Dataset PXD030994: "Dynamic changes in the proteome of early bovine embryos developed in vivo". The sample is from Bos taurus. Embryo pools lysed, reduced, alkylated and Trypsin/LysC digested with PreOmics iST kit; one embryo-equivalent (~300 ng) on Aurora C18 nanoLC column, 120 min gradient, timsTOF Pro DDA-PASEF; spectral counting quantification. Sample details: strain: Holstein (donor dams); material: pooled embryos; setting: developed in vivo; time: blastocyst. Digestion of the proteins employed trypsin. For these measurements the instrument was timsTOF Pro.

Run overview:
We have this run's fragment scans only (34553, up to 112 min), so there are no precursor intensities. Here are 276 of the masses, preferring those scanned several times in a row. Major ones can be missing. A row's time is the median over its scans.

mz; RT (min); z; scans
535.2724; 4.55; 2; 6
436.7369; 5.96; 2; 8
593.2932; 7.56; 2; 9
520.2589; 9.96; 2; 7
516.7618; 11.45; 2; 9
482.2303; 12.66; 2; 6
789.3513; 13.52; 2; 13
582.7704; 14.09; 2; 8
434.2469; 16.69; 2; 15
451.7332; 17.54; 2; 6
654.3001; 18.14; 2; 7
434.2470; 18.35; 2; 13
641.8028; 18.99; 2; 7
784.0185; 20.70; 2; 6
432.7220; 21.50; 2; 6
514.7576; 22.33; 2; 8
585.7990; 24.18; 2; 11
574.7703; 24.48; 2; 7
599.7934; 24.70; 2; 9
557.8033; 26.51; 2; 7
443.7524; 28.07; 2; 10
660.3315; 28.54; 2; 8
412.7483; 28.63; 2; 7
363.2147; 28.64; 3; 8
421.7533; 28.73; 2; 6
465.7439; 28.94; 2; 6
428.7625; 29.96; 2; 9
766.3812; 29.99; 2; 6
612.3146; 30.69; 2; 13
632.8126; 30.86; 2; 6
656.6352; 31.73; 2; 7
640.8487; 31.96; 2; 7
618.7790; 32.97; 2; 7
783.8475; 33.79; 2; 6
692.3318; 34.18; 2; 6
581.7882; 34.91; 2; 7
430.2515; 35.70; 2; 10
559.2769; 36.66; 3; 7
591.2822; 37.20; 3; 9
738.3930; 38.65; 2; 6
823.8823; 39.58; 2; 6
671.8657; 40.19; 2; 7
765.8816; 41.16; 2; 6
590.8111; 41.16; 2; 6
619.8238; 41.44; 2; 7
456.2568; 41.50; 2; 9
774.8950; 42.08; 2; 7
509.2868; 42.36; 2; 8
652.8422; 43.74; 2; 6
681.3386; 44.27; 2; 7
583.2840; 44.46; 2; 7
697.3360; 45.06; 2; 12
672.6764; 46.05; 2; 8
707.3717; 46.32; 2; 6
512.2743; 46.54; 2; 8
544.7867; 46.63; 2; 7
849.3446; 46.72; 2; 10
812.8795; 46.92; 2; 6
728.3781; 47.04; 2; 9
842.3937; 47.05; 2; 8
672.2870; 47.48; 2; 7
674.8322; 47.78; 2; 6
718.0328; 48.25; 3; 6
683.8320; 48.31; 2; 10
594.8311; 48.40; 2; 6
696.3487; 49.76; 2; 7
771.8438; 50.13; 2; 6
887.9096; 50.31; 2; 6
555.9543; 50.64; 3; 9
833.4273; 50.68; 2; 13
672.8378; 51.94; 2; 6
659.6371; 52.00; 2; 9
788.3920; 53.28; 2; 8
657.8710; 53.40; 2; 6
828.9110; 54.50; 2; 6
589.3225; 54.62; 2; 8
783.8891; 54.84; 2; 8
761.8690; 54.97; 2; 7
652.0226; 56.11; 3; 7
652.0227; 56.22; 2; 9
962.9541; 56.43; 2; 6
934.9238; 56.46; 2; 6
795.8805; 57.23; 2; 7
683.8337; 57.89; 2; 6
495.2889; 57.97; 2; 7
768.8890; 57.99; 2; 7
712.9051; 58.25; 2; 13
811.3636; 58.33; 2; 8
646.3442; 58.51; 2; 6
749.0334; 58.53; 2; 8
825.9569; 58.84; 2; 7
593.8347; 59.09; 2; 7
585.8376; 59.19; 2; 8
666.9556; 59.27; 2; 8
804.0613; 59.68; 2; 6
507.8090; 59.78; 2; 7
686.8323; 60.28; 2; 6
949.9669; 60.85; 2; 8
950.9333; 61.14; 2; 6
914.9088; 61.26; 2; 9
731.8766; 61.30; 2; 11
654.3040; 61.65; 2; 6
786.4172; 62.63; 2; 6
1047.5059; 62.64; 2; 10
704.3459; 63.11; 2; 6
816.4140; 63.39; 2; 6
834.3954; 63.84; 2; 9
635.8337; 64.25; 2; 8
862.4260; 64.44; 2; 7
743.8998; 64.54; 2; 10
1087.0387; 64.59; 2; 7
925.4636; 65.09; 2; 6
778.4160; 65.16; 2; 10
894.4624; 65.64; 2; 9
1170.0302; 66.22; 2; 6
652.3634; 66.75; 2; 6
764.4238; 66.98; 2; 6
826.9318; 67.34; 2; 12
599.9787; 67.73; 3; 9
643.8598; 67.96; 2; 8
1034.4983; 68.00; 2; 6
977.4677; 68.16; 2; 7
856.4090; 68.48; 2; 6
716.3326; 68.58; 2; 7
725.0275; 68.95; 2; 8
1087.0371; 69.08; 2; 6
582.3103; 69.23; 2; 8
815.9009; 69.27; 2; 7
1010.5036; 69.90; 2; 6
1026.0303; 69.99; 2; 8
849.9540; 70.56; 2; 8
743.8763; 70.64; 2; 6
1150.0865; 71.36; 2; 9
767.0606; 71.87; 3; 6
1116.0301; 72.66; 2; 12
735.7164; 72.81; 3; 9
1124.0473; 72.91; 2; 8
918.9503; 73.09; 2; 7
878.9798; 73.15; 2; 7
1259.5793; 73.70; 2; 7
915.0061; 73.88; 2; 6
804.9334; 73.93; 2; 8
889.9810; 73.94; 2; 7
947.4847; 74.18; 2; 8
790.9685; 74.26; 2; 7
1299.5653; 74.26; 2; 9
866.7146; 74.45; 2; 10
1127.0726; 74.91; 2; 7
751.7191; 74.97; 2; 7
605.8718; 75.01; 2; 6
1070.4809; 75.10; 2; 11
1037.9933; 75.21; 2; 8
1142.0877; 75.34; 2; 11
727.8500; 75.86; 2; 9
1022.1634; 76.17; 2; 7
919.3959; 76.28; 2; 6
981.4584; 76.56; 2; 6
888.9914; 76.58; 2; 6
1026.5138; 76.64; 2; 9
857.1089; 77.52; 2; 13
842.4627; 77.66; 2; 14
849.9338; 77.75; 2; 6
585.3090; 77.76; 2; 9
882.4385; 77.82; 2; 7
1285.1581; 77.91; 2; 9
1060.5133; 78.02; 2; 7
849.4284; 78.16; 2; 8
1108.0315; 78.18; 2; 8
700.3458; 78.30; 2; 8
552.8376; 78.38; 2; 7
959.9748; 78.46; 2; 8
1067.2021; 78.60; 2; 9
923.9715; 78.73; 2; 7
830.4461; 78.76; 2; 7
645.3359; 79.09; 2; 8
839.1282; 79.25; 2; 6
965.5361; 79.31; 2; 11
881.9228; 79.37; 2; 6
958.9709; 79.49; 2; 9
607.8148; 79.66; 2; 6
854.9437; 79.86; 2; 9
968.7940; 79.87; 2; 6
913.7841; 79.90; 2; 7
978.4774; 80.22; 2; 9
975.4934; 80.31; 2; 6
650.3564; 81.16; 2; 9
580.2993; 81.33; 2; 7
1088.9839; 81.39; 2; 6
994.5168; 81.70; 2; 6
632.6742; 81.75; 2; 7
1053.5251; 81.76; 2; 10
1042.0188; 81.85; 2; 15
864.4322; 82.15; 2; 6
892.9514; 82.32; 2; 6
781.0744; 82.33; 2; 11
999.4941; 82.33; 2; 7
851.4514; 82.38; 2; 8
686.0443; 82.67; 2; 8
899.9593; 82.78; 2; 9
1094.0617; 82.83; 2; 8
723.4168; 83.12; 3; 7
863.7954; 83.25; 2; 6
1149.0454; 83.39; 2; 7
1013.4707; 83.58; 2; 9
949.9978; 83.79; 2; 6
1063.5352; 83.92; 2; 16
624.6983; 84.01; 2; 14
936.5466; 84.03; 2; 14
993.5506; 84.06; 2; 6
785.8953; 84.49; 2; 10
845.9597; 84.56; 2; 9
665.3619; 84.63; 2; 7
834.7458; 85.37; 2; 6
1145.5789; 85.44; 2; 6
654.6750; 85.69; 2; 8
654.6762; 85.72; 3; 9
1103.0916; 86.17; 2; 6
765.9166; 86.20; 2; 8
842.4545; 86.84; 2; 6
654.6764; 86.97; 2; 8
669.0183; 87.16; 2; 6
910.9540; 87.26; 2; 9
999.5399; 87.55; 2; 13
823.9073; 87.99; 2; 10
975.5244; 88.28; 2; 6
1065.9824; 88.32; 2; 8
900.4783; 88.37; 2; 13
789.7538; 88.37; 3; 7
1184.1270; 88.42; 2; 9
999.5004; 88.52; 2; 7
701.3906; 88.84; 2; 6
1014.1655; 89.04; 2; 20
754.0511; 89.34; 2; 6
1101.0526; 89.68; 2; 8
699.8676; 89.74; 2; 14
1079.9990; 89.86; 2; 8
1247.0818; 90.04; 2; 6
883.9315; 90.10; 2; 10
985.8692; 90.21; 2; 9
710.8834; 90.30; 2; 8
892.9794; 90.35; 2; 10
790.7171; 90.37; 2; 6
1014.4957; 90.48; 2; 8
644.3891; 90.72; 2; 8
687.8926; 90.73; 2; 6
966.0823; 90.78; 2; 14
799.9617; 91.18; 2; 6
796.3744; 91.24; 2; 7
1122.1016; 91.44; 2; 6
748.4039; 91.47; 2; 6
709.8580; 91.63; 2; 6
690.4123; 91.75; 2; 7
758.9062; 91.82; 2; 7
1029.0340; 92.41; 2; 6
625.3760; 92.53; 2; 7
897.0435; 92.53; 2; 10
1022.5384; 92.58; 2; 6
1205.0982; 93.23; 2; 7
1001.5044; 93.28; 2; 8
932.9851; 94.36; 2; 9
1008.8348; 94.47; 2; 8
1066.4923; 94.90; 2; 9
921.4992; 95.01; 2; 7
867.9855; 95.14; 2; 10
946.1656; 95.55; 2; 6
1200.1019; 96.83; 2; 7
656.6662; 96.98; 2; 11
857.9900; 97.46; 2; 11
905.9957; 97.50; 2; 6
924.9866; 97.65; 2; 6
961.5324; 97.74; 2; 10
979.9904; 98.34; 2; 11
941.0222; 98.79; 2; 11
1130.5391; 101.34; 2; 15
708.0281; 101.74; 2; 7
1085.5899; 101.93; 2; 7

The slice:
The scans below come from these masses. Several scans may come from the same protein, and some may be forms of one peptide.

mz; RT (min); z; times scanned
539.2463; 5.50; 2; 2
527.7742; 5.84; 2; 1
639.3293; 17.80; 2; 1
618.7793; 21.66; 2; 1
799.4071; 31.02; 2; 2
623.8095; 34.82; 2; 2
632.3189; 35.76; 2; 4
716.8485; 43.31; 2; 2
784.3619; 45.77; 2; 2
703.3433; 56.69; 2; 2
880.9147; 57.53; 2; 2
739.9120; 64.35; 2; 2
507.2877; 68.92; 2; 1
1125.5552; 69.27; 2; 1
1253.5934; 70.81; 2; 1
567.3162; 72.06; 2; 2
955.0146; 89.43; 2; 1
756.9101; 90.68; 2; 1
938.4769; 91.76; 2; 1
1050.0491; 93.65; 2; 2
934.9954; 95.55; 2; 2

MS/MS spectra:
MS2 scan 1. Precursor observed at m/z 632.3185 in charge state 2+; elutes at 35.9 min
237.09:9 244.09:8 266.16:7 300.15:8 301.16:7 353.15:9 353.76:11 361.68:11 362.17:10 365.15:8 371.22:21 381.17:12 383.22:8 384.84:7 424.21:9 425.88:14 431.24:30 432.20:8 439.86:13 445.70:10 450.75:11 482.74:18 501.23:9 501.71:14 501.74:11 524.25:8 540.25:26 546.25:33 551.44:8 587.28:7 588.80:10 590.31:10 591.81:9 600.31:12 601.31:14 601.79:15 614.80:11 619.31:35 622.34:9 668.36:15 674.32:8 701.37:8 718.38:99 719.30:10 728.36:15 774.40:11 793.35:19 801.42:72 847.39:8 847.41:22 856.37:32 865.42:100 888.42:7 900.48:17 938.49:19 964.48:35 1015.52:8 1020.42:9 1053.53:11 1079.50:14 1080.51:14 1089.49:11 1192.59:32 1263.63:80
Plausible peptides:
  ALDVM[Oxidation]VSTFHK (confidence 99%)
Source protein: Protein S100-A4 (S100A4, P35466)
What each peak is: y3 431.24; y5 619.31; y6 718.38; y7 865.42; y8 964.48; y8^2+ 482.74; y9 1079.50; y9^2+ 540.25; y10 1192.59; b3 300.15; b5 546.25; y5-18 601.31; y5-18^2+ 301.16; y7-64 801.42; y7-18 847.41; y7-18^2+ 424.21; y8-64 900.48; y8-64^2+ 450.75; b10-64 1053.53; p-64^2+ 600.31; y9 isotope 1080.51

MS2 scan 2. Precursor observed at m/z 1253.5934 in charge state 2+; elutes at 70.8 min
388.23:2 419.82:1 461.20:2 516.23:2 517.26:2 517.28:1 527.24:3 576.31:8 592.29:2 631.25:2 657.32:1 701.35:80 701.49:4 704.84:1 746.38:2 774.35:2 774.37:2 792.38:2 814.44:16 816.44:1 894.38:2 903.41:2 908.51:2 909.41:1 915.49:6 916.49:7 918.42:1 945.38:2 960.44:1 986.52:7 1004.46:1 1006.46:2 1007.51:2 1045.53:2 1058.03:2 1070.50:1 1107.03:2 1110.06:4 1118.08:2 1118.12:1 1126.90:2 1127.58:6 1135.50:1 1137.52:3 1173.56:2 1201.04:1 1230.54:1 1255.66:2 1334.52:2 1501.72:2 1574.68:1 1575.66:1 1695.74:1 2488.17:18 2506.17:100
Plausible peptides:
  YDILASEDVEGQEAATLPSEGGVR (confidence 90%)
Source protein: CD2 antigen cytoplasmic tail-binding protein 2 (CD2BP2, A0AAA9T3B8)
What each peak is: y4 388.23; y5 517.28; y7 701.35; y8 814.44; y9 915.49; y10 986.52; y21^2+ 1058.03; b5 576.31; b7 792.38; b9 1006.46; b10 1135.50; b7-18 774.37; b15-17 1574.68

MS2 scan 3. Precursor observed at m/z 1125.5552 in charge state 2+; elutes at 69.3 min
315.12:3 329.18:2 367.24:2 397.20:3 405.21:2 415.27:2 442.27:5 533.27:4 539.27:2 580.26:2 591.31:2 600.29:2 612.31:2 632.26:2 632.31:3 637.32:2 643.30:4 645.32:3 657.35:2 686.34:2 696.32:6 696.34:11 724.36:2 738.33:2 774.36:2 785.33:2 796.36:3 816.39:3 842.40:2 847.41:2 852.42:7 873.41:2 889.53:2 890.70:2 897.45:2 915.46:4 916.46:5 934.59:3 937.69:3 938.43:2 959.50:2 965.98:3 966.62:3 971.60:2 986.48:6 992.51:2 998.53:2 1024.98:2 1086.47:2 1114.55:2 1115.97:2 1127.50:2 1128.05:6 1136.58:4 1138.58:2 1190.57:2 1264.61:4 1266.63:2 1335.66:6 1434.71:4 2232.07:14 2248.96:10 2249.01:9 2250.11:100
Plausible peptides:
  LSGLADQMVAQGNLGVYQETR (confidence 99%)
Source protein: CD2 antigen cytoplasmic tail-binding protein 2 (CD2BP2, A0AAA9T3B8)
What each peak is: y3 405.21; y4 533.27; y5 696.34; y7 852.42; y10 1136.58; y11 1264.61; y12 1335.66; y13 1434.71; y15^2+ 847.41; b5 442.27; b8 816.39; b9 915.46; b10 986.48; b11 1114.55; b6-18 539.27; b9-18 897.45; p 2250.11; internal SGLA 329.18

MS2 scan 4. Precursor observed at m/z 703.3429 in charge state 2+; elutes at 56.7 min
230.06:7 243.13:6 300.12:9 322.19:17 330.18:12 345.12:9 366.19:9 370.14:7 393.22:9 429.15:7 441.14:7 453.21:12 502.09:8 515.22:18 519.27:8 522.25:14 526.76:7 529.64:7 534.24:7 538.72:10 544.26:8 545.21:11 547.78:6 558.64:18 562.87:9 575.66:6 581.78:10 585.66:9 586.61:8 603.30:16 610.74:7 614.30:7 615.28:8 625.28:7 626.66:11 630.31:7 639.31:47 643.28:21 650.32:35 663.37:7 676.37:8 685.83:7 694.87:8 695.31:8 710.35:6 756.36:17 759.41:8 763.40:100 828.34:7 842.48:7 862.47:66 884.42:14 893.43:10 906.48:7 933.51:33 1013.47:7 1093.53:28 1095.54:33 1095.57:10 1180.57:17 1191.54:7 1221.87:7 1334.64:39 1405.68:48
Plausible peptides:
  AGPSC[Carbamidomethyl]AVLQEAFR (confidence 99%)
Source protein: Beta-hexosaminidase (HEXB, H7BWW2)
What each peak is: y2 322.19; y3 393.22; y5 650.32; y6 763.40; y7 862.47; y8 933.51; y9 1093.53; y10 1180.57; y11^2+ 639.31; y12 1334.64; b7 643.28; b8 756.36; b9 884.42; b10 1013.47; y10-18^2+ 581.78; y11-18^2+ 630.31; b7-18 625.28; p 1405.68; internal PSC[Carbamidomethyl]AV 515.22

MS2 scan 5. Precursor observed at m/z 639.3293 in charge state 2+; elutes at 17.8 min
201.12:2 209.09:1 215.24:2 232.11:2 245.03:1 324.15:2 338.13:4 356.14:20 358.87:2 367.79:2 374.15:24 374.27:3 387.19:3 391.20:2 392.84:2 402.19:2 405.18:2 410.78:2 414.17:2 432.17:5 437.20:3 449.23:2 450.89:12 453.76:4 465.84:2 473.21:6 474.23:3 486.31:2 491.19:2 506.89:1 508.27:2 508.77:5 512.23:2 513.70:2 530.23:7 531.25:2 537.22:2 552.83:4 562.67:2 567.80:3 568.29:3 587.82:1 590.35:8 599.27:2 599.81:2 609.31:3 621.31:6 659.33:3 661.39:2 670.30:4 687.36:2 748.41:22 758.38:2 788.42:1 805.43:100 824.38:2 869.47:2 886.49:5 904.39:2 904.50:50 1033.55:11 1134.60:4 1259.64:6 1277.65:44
Plausible peptides:
  [Acetyl]-TTEVGSASEVKK (confidence 99%)
Source protein: Protein 4.1 (EPB41L2, A0A3Q1LWK1)
What each peak is: y3 374.27; y5 590.35; y6 661.39; y7 748.41; y8 805.43; y9 904.50; y10 1033.55; y11 1134.60; y11^2+ 567.80; b3 374.15; b4 473.21; b5 530.23; b9 904.39; y8-17 788.42; y9-18 886.49; y10-18^2+ 508.27; y10-17^2+ 508.77; b3-18 356.14; b5-18 512.23; b6-18 599.27; b7-18 670.30; p 1277.65

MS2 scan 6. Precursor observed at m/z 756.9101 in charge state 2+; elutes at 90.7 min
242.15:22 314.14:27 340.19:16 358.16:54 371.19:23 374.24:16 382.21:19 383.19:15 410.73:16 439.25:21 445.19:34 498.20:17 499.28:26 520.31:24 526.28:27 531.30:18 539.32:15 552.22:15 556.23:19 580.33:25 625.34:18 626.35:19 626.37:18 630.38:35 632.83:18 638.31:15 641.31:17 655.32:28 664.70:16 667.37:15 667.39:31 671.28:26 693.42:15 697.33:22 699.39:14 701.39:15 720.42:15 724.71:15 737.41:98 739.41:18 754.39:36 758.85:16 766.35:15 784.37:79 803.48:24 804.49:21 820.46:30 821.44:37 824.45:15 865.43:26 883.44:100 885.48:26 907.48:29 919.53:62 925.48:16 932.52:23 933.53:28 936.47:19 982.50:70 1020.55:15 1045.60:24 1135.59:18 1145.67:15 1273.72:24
Plausible peptides:
  DIESPEIVVQATVL (confidence 90%)
Source protein: Pyridoxal kinase (PDXK, Q0II59)
What each peak is: y6 630.38; b3 358.16; b4 445.19; b6 671.28; b7 784.37; b8 883.44; b9 982.50; b7-18 766.35; b8-18 865.43; internal ESP 314.14; internal PEI 340.19; internal PEIV 439.25

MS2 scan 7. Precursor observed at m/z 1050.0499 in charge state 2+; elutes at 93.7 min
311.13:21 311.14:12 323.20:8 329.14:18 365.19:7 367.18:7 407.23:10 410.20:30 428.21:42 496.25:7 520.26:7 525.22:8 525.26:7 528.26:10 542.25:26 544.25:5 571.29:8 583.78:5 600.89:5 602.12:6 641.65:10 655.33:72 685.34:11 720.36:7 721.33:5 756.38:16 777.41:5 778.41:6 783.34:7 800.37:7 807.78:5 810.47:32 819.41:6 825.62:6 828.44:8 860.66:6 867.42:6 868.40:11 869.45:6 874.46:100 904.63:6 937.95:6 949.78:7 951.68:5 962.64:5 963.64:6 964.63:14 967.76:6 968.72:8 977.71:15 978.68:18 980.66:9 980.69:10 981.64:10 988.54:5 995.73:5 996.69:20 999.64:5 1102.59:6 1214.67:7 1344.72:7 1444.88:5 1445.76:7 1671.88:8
Plausible peptides:
  [Acetyl]-AQSVNITELNLPQLEM[Oxidation]LK (confidence 90%)
Source protein: Prefoldin subunit 5 (PFDN5, Q8HYI9)
What each peak is: y3 407.23; y6 777.41; y7 874.46; y10 1214.67; y14 1671.88; b3 329.14; b4 428.21; b5 542.25; b6 655.33; b7 756.38; b3-18 311.14; b4-18 410.20; b5-17 525.22; b8-18 867.42; b8-17 868.40

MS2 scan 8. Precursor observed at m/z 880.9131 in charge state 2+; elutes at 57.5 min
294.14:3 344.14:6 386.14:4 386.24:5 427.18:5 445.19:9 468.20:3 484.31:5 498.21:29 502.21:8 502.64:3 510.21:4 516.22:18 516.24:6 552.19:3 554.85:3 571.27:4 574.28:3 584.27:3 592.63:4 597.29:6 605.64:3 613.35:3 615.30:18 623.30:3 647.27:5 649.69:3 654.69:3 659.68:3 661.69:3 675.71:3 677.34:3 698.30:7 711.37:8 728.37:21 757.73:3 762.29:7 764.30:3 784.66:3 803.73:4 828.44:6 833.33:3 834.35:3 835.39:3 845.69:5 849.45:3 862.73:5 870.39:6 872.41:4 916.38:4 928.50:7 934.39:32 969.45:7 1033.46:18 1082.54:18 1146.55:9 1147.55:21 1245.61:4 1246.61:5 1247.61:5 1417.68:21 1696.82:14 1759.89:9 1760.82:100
Plausible peptides:
  DDITAVLVTADHSEM[Oxidation]K (confidence 99%)
Source protein: Tyrosine-protein phosphatase non-receptor type 23 (PTPN23, E1BIU7)
What each peak is: y2 294.14; y4 510.21; y5 647.27; y6 762.29; y7 833.33; y8 934.39; y9 1033.46; y10 1146.55; y11 1245.61; y11^2+ 623.30; y13 1417.68; b3 344.14; b4 445.19; b5 516.24; b6 615.30; b7 728.37; b9 928.50; y6-64 698.30; y8-64 870.39; y8-18 916.38; y9-64 969.45; y10-64 1082.54; b4-18 427.18; b5-18 498.21; b6-18 597.29; p-17^2+ 872.41; p 1760.82; y11 isotope 1246.61; y11 2nd isotope 1247.61

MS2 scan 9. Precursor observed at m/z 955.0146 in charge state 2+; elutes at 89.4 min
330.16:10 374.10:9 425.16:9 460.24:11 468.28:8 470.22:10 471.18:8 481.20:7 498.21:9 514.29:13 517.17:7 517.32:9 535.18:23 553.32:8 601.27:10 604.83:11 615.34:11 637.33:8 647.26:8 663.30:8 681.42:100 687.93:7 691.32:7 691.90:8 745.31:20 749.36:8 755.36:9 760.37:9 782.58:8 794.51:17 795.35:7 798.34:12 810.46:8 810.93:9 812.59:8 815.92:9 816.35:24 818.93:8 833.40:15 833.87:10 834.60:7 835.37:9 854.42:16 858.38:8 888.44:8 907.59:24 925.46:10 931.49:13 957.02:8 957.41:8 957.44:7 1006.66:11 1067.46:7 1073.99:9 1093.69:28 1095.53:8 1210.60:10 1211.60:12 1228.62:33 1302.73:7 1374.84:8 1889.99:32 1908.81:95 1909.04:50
Plausible peptides:
  SGQM[Oxidation]DPLASVILPPNLLK (confidence 90%)
Source protein: Adhesion G protein-coupled receptor G6 (ADGRG6, A0A3Q1MTZ4)
What each peak is: y6 681.42; y7 794.51; y8 907.59; y9 1006.66; y10 1093.69; y13^2+ 687.93; b5 535.18; b7 745.31; b8 816.35; b12 1228.62; b5-18 517.17; b8-18 798.34; b12-18 1210.60; b12-17 1211.60

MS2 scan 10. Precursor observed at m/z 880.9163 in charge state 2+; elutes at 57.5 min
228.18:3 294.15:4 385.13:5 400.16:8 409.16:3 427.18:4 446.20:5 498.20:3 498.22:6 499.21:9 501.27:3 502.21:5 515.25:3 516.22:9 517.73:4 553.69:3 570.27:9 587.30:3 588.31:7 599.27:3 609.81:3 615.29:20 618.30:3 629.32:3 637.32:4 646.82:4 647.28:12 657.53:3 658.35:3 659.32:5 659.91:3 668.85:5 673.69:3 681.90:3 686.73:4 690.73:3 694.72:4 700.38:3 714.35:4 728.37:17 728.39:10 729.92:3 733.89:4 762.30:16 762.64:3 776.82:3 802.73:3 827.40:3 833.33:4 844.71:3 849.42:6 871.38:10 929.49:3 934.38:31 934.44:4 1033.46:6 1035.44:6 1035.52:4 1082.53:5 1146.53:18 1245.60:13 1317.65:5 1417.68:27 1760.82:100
The same precursor as scan 8 and at about the same time. The peaks in common include that scan's y5, y6, y7, y8, y9, y10, y11 and y13.
Plausible peptides:
  DDITAVLVTADHSEM[Oxidation]K (confidence 99%)
Source protein: Tyrosine-protein phosphatase non-receptor type 23 (PTPN23, E1BIU7)
What each peak is: y2 294.15; y5 647.28; y6 762.30; y7 833.33; y8 934.38; y9 1033.46; y10 1146.53; y11 1245.60; y13 1417.68; b5 516.22; b6 615.29; b7 728.39; y10-64 1082.53; b4-18 427.18; b5-18 498.22; a6 587.30; a7 700.38; p 1760.82

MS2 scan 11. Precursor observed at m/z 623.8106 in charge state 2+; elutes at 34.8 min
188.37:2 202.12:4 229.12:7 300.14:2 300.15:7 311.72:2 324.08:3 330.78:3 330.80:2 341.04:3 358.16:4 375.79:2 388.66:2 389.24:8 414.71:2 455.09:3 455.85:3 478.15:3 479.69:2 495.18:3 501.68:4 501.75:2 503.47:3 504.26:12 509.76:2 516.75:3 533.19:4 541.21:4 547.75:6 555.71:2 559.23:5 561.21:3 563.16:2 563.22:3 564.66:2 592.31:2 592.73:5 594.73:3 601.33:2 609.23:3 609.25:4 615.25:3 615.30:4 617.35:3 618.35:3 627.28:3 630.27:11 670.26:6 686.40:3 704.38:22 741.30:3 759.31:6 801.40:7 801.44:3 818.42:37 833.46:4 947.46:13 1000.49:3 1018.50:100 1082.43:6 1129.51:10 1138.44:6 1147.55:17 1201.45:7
Plausible peptides:
  VEAENSLDELK (confidence 99%)
Source protein: CD2 associated protein (CD2AP, A0A3Q1ME19)
What each peak is: y3 389.24; y4 504.26; y5 617.35; y6 704.38; y7 818.42; y8 947.46; y9 1018.50; y9^2+ 509.76; y10 1147.55; b2 229.12; b3 300.15; b6 630.27; y7-17 801.40; y9-18 1000.49; y10-18 1129.51; p-17^2+ 615.30; internal LDE 358.16

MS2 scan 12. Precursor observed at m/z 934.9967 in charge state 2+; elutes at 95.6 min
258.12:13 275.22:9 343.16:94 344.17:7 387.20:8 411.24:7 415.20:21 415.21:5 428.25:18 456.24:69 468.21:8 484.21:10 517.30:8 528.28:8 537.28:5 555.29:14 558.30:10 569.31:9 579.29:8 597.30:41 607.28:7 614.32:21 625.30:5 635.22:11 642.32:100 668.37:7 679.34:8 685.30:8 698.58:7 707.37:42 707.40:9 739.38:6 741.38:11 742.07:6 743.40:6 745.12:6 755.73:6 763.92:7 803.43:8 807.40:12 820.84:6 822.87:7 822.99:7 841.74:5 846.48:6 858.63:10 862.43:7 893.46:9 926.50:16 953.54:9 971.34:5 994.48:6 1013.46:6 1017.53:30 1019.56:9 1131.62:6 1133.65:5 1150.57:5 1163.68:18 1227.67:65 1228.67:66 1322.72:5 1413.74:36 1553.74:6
Plausible peptides:
  DLNLWPLPLSVM[Oxidation]TTPR (confidence 90%)
Source protein: a variant or close relative of Beta-hexosaminidase (HEXB, H7BWW2)
What each peak is: y7 807.40; y9 1017.53; y11 1227.67; y12 1413.74; y12^2+ 707.37; y13^2+ 763.92; b3 343.16; b4 456.24; b5 642.32; b6 739.38; y9-64 953.54; b5-17 625.30; b10-18 1131.62; a4 428.25; a5 614.32; p-17^2+ 926.50; y11 isotope 1228.67

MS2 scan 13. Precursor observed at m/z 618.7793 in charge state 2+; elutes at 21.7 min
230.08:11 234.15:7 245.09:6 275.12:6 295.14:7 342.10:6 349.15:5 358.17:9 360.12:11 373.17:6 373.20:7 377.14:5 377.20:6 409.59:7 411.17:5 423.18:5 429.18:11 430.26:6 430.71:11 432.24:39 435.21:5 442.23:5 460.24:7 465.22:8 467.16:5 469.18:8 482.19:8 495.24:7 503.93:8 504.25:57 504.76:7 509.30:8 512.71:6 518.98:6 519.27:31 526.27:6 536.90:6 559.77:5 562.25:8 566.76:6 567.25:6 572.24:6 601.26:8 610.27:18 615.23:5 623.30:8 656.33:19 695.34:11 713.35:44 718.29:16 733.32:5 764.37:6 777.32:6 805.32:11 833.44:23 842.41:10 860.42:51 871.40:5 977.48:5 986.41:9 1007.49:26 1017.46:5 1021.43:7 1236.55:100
Plausible peptides:
  NDFFGHSPTSK (confidence 99%)
Source protein: a variant or close relative of Beta-hexosaminidase (HEXB, H7BWW2)
What each peak is: y2 234.15; y4 432.24; y5 519.27; y6 656.33; y7 713.35; y8 860.42; y8^2+ 430.71; y9 1007.49; y9^2+ 504.25; b2 230.08; b3 377.14; b6 718.29; b7 805.32; y7-18 695.34; y8-18 842.41; y9-18^2+ 495.24; b3-17 360.12; b9-17 986.41; a3 349.15; a7 777.32; p-17^2+ 610.27; p 1236.55; internal FF 295.14

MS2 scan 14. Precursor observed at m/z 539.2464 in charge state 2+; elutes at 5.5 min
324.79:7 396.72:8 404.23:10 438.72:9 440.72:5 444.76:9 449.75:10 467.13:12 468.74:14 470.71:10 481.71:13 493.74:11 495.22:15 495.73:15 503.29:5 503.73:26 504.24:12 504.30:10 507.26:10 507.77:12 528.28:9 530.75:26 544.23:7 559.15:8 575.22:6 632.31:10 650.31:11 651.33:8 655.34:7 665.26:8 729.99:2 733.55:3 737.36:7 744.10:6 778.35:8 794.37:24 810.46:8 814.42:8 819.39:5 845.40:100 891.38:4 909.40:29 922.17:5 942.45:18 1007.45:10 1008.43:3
Plausible peptides:
  APDGSM[Oxidation]VTQR (confidence 99%)
Source protein: Pyridoxal kinase (PDXK, Q0II59)
What each peak is: y3 404.23; y4 503.29; y5 650.31; y6 737.36; y7 794.37; y8 909.40; y9^2+ 503.73; b6 575.22; y5-18 632.31; y8-64 845.40; y8-18 891.38; y9-17^2+ 495.22; p-17^2+ 530.75

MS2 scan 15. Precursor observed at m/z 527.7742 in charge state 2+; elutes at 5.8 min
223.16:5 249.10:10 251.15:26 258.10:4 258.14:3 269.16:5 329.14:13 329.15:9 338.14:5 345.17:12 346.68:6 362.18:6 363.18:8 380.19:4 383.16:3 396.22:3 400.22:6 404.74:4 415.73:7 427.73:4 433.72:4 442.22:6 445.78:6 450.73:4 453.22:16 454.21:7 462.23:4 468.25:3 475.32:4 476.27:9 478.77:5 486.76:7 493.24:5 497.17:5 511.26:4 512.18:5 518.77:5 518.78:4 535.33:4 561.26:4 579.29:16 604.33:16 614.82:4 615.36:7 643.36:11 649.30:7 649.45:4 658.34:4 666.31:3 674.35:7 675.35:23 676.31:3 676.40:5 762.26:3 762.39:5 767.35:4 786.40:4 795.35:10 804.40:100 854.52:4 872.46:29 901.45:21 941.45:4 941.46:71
Plausible peptides:
  LHEAQLSEK (confidence 99%)
Source protein: Nuclear pore complex protein Nup155 (NUP155, A0A3Q1M9F3)
What each peak is: y3 363.18; y4 476.27; y5 604.33; y7 804.40; y8 941.46; b2 251.15; b3 380.19; b5 579.29; b6^2+ 346.68; y2-18 258.14; y3-18 345.17; y6-17 658.34; y7-18 786.40; y8-18^2+ 462.23; b3-18 362.18; b6-18 674.35; b6-17 675.35; p-18^2+ 518.77; internal HEA 338.14; internal EAQL 442.22

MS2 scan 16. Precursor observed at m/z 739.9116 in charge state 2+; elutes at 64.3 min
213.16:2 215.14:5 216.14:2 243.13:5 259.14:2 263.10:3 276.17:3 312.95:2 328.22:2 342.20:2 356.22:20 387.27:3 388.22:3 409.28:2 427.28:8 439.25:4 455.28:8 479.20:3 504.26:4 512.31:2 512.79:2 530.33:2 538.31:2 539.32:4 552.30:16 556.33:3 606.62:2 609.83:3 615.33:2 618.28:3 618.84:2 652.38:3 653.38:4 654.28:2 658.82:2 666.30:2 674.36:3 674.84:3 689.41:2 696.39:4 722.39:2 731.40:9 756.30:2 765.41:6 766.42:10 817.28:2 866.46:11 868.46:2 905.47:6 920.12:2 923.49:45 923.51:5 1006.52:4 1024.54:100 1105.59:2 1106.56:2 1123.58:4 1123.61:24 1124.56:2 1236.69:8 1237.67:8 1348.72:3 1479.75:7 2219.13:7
Plausible peptides:
  LELVTGTNVYITR (confidence 99%)
Source protein: Nucleus accumbens associated 1 (NACC1, A0A3Q1LRL0)
What each peak is: y2 276.17; y4 552.30; y6 765.41; y7 866.46; y8 923.49; y9 1024.54; y10 1123.61; y11 1236.69; y11^2+ 618.84; b2 243.13; b3 356.22; b4 455.28; b5 556.33; y2-17 259.14; y8-18 905.47; y9-18 1006.52; y9-17^2+ 504.26; y10-18 1105.59; y10-17 1106.56; y12-17 1348.72; y12-18^2+ 674.36; y12-17^2+ 674.84; b5-18 538.31; b7-18 696.39; a2 215.14; a3 328.22; p-17^2+ 731.40

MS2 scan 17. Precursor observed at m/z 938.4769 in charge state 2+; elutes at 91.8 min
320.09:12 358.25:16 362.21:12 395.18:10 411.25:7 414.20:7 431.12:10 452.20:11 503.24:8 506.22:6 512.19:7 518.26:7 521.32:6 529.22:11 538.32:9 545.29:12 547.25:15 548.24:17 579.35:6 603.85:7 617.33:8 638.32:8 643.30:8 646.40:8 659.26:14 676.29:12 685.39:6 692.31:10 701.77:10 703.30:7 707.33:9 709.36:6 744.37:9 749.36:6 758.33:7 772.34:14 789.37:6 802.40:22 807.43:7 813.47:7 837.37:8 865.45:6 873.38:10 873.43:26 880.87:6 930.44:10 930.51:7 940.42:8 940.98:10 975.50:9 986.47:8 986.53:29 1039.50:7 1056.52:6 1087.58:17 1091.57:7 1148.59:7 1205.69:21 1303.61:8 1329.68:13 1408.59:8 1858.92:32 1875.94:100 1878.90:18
Plausible peptides:
  FLDGDQLTLADC[Carbamidomethyl]GLLPK (confidence 90%)
Source protein: Chloride intracellular channel protein 3 (CLIC3, A6QL90)
What each peak is: y7 802.40; y8 873.43; y9 986.53; y10 1087.58; b5 548.24; b6 676.29; b7 789.37; b6-17 659.26; b7-17 772.34; b8-17 873.38; b9-17 986.47; b10-18 1056.52; p 1875.94; internal GDQL 414.20

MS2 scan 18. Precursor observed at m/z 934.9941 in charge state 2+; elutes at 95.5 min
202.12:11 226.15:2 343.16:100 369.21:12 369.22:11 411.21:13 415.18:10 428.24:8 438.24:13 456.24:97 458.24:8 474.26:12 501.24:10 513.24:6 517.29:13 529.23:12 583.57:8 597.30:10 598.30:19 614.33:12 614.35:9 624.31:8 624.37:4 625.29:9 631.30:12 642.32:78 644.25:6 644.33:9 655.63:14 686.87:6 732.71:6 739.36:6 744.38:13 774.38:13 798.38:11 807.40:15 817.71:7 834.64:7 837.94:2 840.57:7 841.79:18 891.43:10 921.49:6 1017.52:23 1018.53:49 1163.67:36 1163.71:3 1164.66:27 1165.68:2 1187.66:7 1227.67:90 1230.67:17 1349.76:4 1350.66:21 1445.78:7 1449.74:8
The same precursor as scan 12 and at about the same time. The peaks in common include that scan's b3, b4, b5, y7, y9 and y11.
Plausible peptides:
  DLNLWPLPLSVM[Oxidation]TTPR (confidence 90%)
Source protein: a variant or close relative of Beta-hexosaminidase (HEXB, H7BWW2)
What each peak is: y4 474.26; y7 807.40; y9 1017.52; y11 1227.67; y11^2+ 614.35; b3 343.16; b4 456.24; b5 642.32; b6 739.36; y11-64 1163.67; b4-18 438.24; b5-18 624.31; b5-17 625.29; b11-18 1230.67; a5 614.33

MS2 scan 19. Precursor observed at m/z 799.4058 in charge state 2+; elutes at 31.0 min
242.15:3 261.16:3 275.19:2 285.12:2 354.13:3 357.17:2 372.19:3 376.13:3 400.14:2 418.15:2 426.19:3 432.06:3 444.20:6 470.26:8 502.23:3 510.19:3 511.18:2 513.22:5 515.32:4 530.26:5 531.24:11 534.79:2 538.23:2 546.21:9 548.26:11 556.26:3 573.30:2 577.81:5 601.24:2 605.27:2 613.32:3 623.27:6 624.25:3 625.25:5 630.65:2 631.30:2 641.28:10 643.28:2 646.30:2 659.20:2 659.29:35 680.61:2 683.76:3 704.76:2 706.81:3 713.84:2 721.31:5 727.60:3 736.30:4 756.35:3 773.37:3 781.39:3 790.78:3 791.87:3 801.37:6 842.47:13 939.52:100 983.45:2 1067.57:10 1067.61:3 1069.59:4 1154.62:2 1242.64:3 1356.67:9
Plausible peptides:
  LQDSSQPPETAAVVR (confidence 99%)
Source protein: Nucleolar protein 1 (NOP2, F1N3G2)
What each peak is: y5 515.32; y8 842.47; y9 939.52; y9^2+ 470.26; y10 1067.57; y11 1154.62; y11^2+ 577.81; y13 1356.67; b2 242.15; b3 357.17; b4 444.20; b5 531.24; b6 659.29; b7 756.35; b4-18 426.19; b5-18 513.22; b6-18 641.28; a6 631.30; internal QDSS 418.15

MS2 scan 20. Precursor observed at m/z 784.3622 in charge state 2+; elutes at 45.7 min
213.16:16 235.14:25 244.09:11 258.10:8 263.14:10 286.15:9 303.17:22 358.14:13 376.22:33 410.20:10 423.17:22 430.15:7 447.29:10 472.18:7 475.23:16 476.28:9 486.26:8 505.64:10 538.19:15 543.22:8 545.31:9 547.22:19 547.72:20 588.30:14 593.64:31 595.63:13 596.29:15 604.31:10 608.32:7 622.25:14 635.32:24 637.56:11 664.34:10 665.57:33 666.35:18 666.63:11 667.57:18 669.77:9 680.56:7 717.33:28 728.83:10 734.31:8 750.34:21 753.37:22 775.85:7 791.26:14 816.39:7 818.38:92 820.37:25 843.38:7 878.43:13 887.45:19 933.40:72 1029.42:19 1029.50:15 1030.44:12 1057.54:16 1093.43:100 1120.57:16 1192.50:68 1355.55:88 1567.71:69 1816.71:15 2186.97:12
Plausible peptides:
  LVYVC[Carbamidomethyl]DPVM[Oxidation]GDQR (confidence 99%)
Source protein: Pyridoxal kinase (PDXK, Q0II59)
What each peak is: y2 303.17; y4 475.23; y5 622.25; y7 818.38; y8 933.40; y9 1093.43; y9^2+ 547.22; y10 1192.50; y11 1355.55; b2 213.16; b3 376.22; b5 635.32; b6 750.34; y2-17 286.15; y11-17^2+ 669.77; b9-64 1029.50; p-17^2+ 775.85; p 1567.71; internal VY-28 235.14; internal DQ 244.09; internal VY 263.14; internal YVC[Carbamidomethyl] 423.17; internal VC[Carbamidomethyl]DP 472.18; internal YVC[Carbamidomethyl]D 538.19

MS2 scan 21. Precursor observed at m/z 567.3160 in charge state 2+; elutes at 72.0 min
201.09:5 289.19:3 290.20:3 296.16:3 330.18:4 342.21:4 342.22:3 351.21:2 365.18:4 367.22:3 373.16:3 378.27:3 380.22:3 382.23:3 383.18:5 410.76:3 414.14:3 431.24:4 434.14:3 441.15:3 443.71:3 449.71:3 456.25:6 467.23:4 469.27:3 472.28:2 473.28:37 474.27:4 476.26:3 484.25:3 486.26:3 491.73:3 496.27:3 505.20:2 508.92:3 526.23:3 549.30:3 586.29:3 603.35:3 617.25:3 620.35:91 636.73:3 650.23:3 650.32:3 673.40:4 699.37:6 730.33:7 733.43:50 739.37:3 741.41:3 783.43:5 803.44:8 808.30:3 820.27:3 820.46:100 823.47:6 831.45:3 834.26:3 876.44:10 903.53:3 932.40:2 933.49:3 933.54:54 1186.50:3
Plausible peptides:
  EALSLFNIAR (confidence 99%)
Source protein: Nucleolar protein 1 (NOP2, F1N3G2)
What each peak is: y4 473.28; y5 620.35; y6 733.43; y6^2+ 367.22; y7 820.46; y8 933.54; y3-17 342.21; y4-17 456.25; y7-17 803.44; b3-18 296.16; b5-18 496.27

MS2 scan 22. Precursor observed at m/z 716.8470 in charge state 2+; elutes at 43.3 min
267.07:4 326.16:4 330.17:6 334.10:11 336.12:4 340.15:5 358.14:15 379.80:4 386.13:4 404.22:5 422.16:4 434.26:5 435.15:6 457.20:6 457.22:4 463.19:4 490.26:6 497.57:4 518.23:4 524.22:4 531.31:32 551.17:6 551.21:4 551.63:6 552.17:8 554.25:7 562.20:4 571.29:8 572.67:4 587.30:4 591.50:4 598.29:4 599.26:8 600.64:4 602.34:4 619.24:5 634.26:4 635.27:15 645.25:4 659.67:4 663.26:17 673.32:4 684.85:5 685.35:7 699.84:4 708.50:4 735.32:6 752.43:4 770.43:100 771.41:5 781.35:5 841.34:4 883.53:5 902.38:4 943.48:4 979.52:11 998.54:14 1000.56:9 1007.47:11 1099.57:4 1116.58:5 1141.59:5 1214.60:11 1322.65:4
Plausible peptides:
  AM[Oxidation]DTDLPAAPSLSK (confidence 99%)
Source protein: Nucleolar protein 1 (NOP2, F1N3G2)
What each peak is: y4 434.26; y5 531.31; y6 602.34; y8 770.43; y9 883.53; y10 998.54; y11 1099.57; y12 1214.60; b3 334.10; b4 435.15; b6 663.26; b9 902.38; y8-18 752.43; b6-64 599.26; b6-18 645.25; a6 635.27; p-64^2+ 684.85; p-64^2+ isotope 685.35

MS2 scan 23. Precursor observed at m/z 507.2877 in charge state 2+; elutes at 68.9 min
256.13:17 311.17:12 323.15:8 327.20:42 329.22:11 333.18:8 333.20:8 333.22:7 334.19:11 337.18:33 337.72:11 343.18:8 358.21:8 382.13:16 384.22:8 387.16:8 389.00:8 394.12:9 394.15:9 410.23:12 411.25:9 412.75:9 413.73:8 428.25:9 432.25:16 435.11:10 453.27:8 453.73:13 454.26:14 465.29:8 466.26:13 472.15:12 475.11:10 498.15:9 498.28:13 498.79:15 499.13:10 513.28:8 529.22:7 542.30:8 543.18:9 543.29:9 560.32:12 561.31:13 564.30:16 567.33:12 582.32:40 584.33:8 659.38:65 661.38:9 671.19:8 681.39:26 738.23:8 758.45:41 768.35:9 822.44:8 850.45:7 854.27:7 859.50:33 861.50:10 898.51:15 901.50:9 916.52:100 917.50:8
Plausible peptides:
  PGTVVQVWK (confidence 99%)
Source protein: Beta-hexosaminidase (HEXB, H7BWW2)
What each peak is: y2 333.20; y3 432.25; y4 560.32; y5 659.38; y6 758.45; y7 859.50; y8 916.52; b3 256.13; b6 582.32; b7 681.39; y4-17 543.29; y8-18 898.51; b4-18 337.18; b6-18 564.30; b8-17 850.45; p-18^2+ 498.28; p-17^2+ 498.79; internal VVQ 327.20; internal VQVW 513.28

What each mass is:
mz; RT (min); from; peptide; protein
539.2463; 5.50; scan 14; APDGSM[Oxidation]VTQR; PDXK
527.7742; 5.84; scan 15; LHEAQLSEK; NUP155
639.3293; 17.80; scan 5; [Acetyl]-TTEVGSASEVKK; EPB41L2
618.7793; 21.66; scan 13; NDFFGHSPTSK; a variant or close relative of HEXB
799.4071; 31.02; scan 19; LQDSSQPPETAAVVR; NOP2
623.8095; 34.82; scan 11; VEAENSLDELK; CD2AP
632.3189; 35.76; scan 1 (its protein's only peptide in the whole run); ALDVM[Oxidation]VSTFHK; S100A4 (rests on one peptide)
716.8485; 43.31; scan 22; AM[Oxidation]DTDLPAAPSLSK; NOP2
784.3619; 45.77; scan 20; LVYVC[Carbamidomethyl]DPVM[Oxidation]GDQR; PDXK
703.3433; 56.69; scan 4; AGPSC[Carbamidomethyl]AVLQEAFR; HEXB
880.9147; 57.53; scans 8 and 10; DDITAVLVTADHSEM[Oxidation]K; PTPN23
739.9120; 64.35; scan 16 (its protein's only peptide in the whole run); LELVTGTNVYITR; NACC1 (rests on one peptide)
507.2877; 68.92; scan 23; PGTVVQVWK; HEXB
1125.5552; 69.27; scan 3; LSGLADQMVAQGNLGVYQETR; CD2BP2
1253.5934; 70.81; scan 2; YDILASEDVEGQEAATLPSEGGVR; CD2BP2
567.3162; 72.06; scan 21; EALSLFNIAR; NOP2
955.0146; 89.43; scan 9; SGQM[Oxidation]DPLASVILPPNLLK; ADGRG6
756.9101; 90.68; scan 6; DIESPEIVVQATVL; PDXK
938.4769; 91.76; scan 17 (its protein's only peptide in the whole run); FLDGDQLTLADC[Carbamidomethyl]GLLPK; CLIC3 (rests on one peptide)
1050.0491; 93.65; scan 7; [Acetyl]-AQSVNITELNLPQLEM[Oxidation]LK; PFDN5
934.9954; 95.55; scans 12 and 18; DLNLWPLPLSVM[Oxidation]TTPR; a variant or close relative of HEXB

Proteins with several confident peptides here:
- Scans 2 and 3: 2 peptides of CD2 antigen cytoplasmic tail-binding protein 2 (CD2BP2, A0AAA9T3B8). These scans cover residues 91-114 and 231-251 of its 370 residues.
- Scans 4, 12, 13, 18 and 23: 4 peptides of Beta-hexosaminidase (HEXB, H7BWW2) or of its close relatives.
- Scans 6, 14 and 20: 3 peptides of Pyridoxal kinase (PDXK, Q0II59). These scans cover residues 108-120, 209-218 and 299-312 of its 312 residues.
- Scans 19, 21 and 22: 3 peptides of Nucleolar protein 1 (NOP2, F1N3G2). These scans cover residues 100-109, 688-702 and 734-747 of its 830 residues.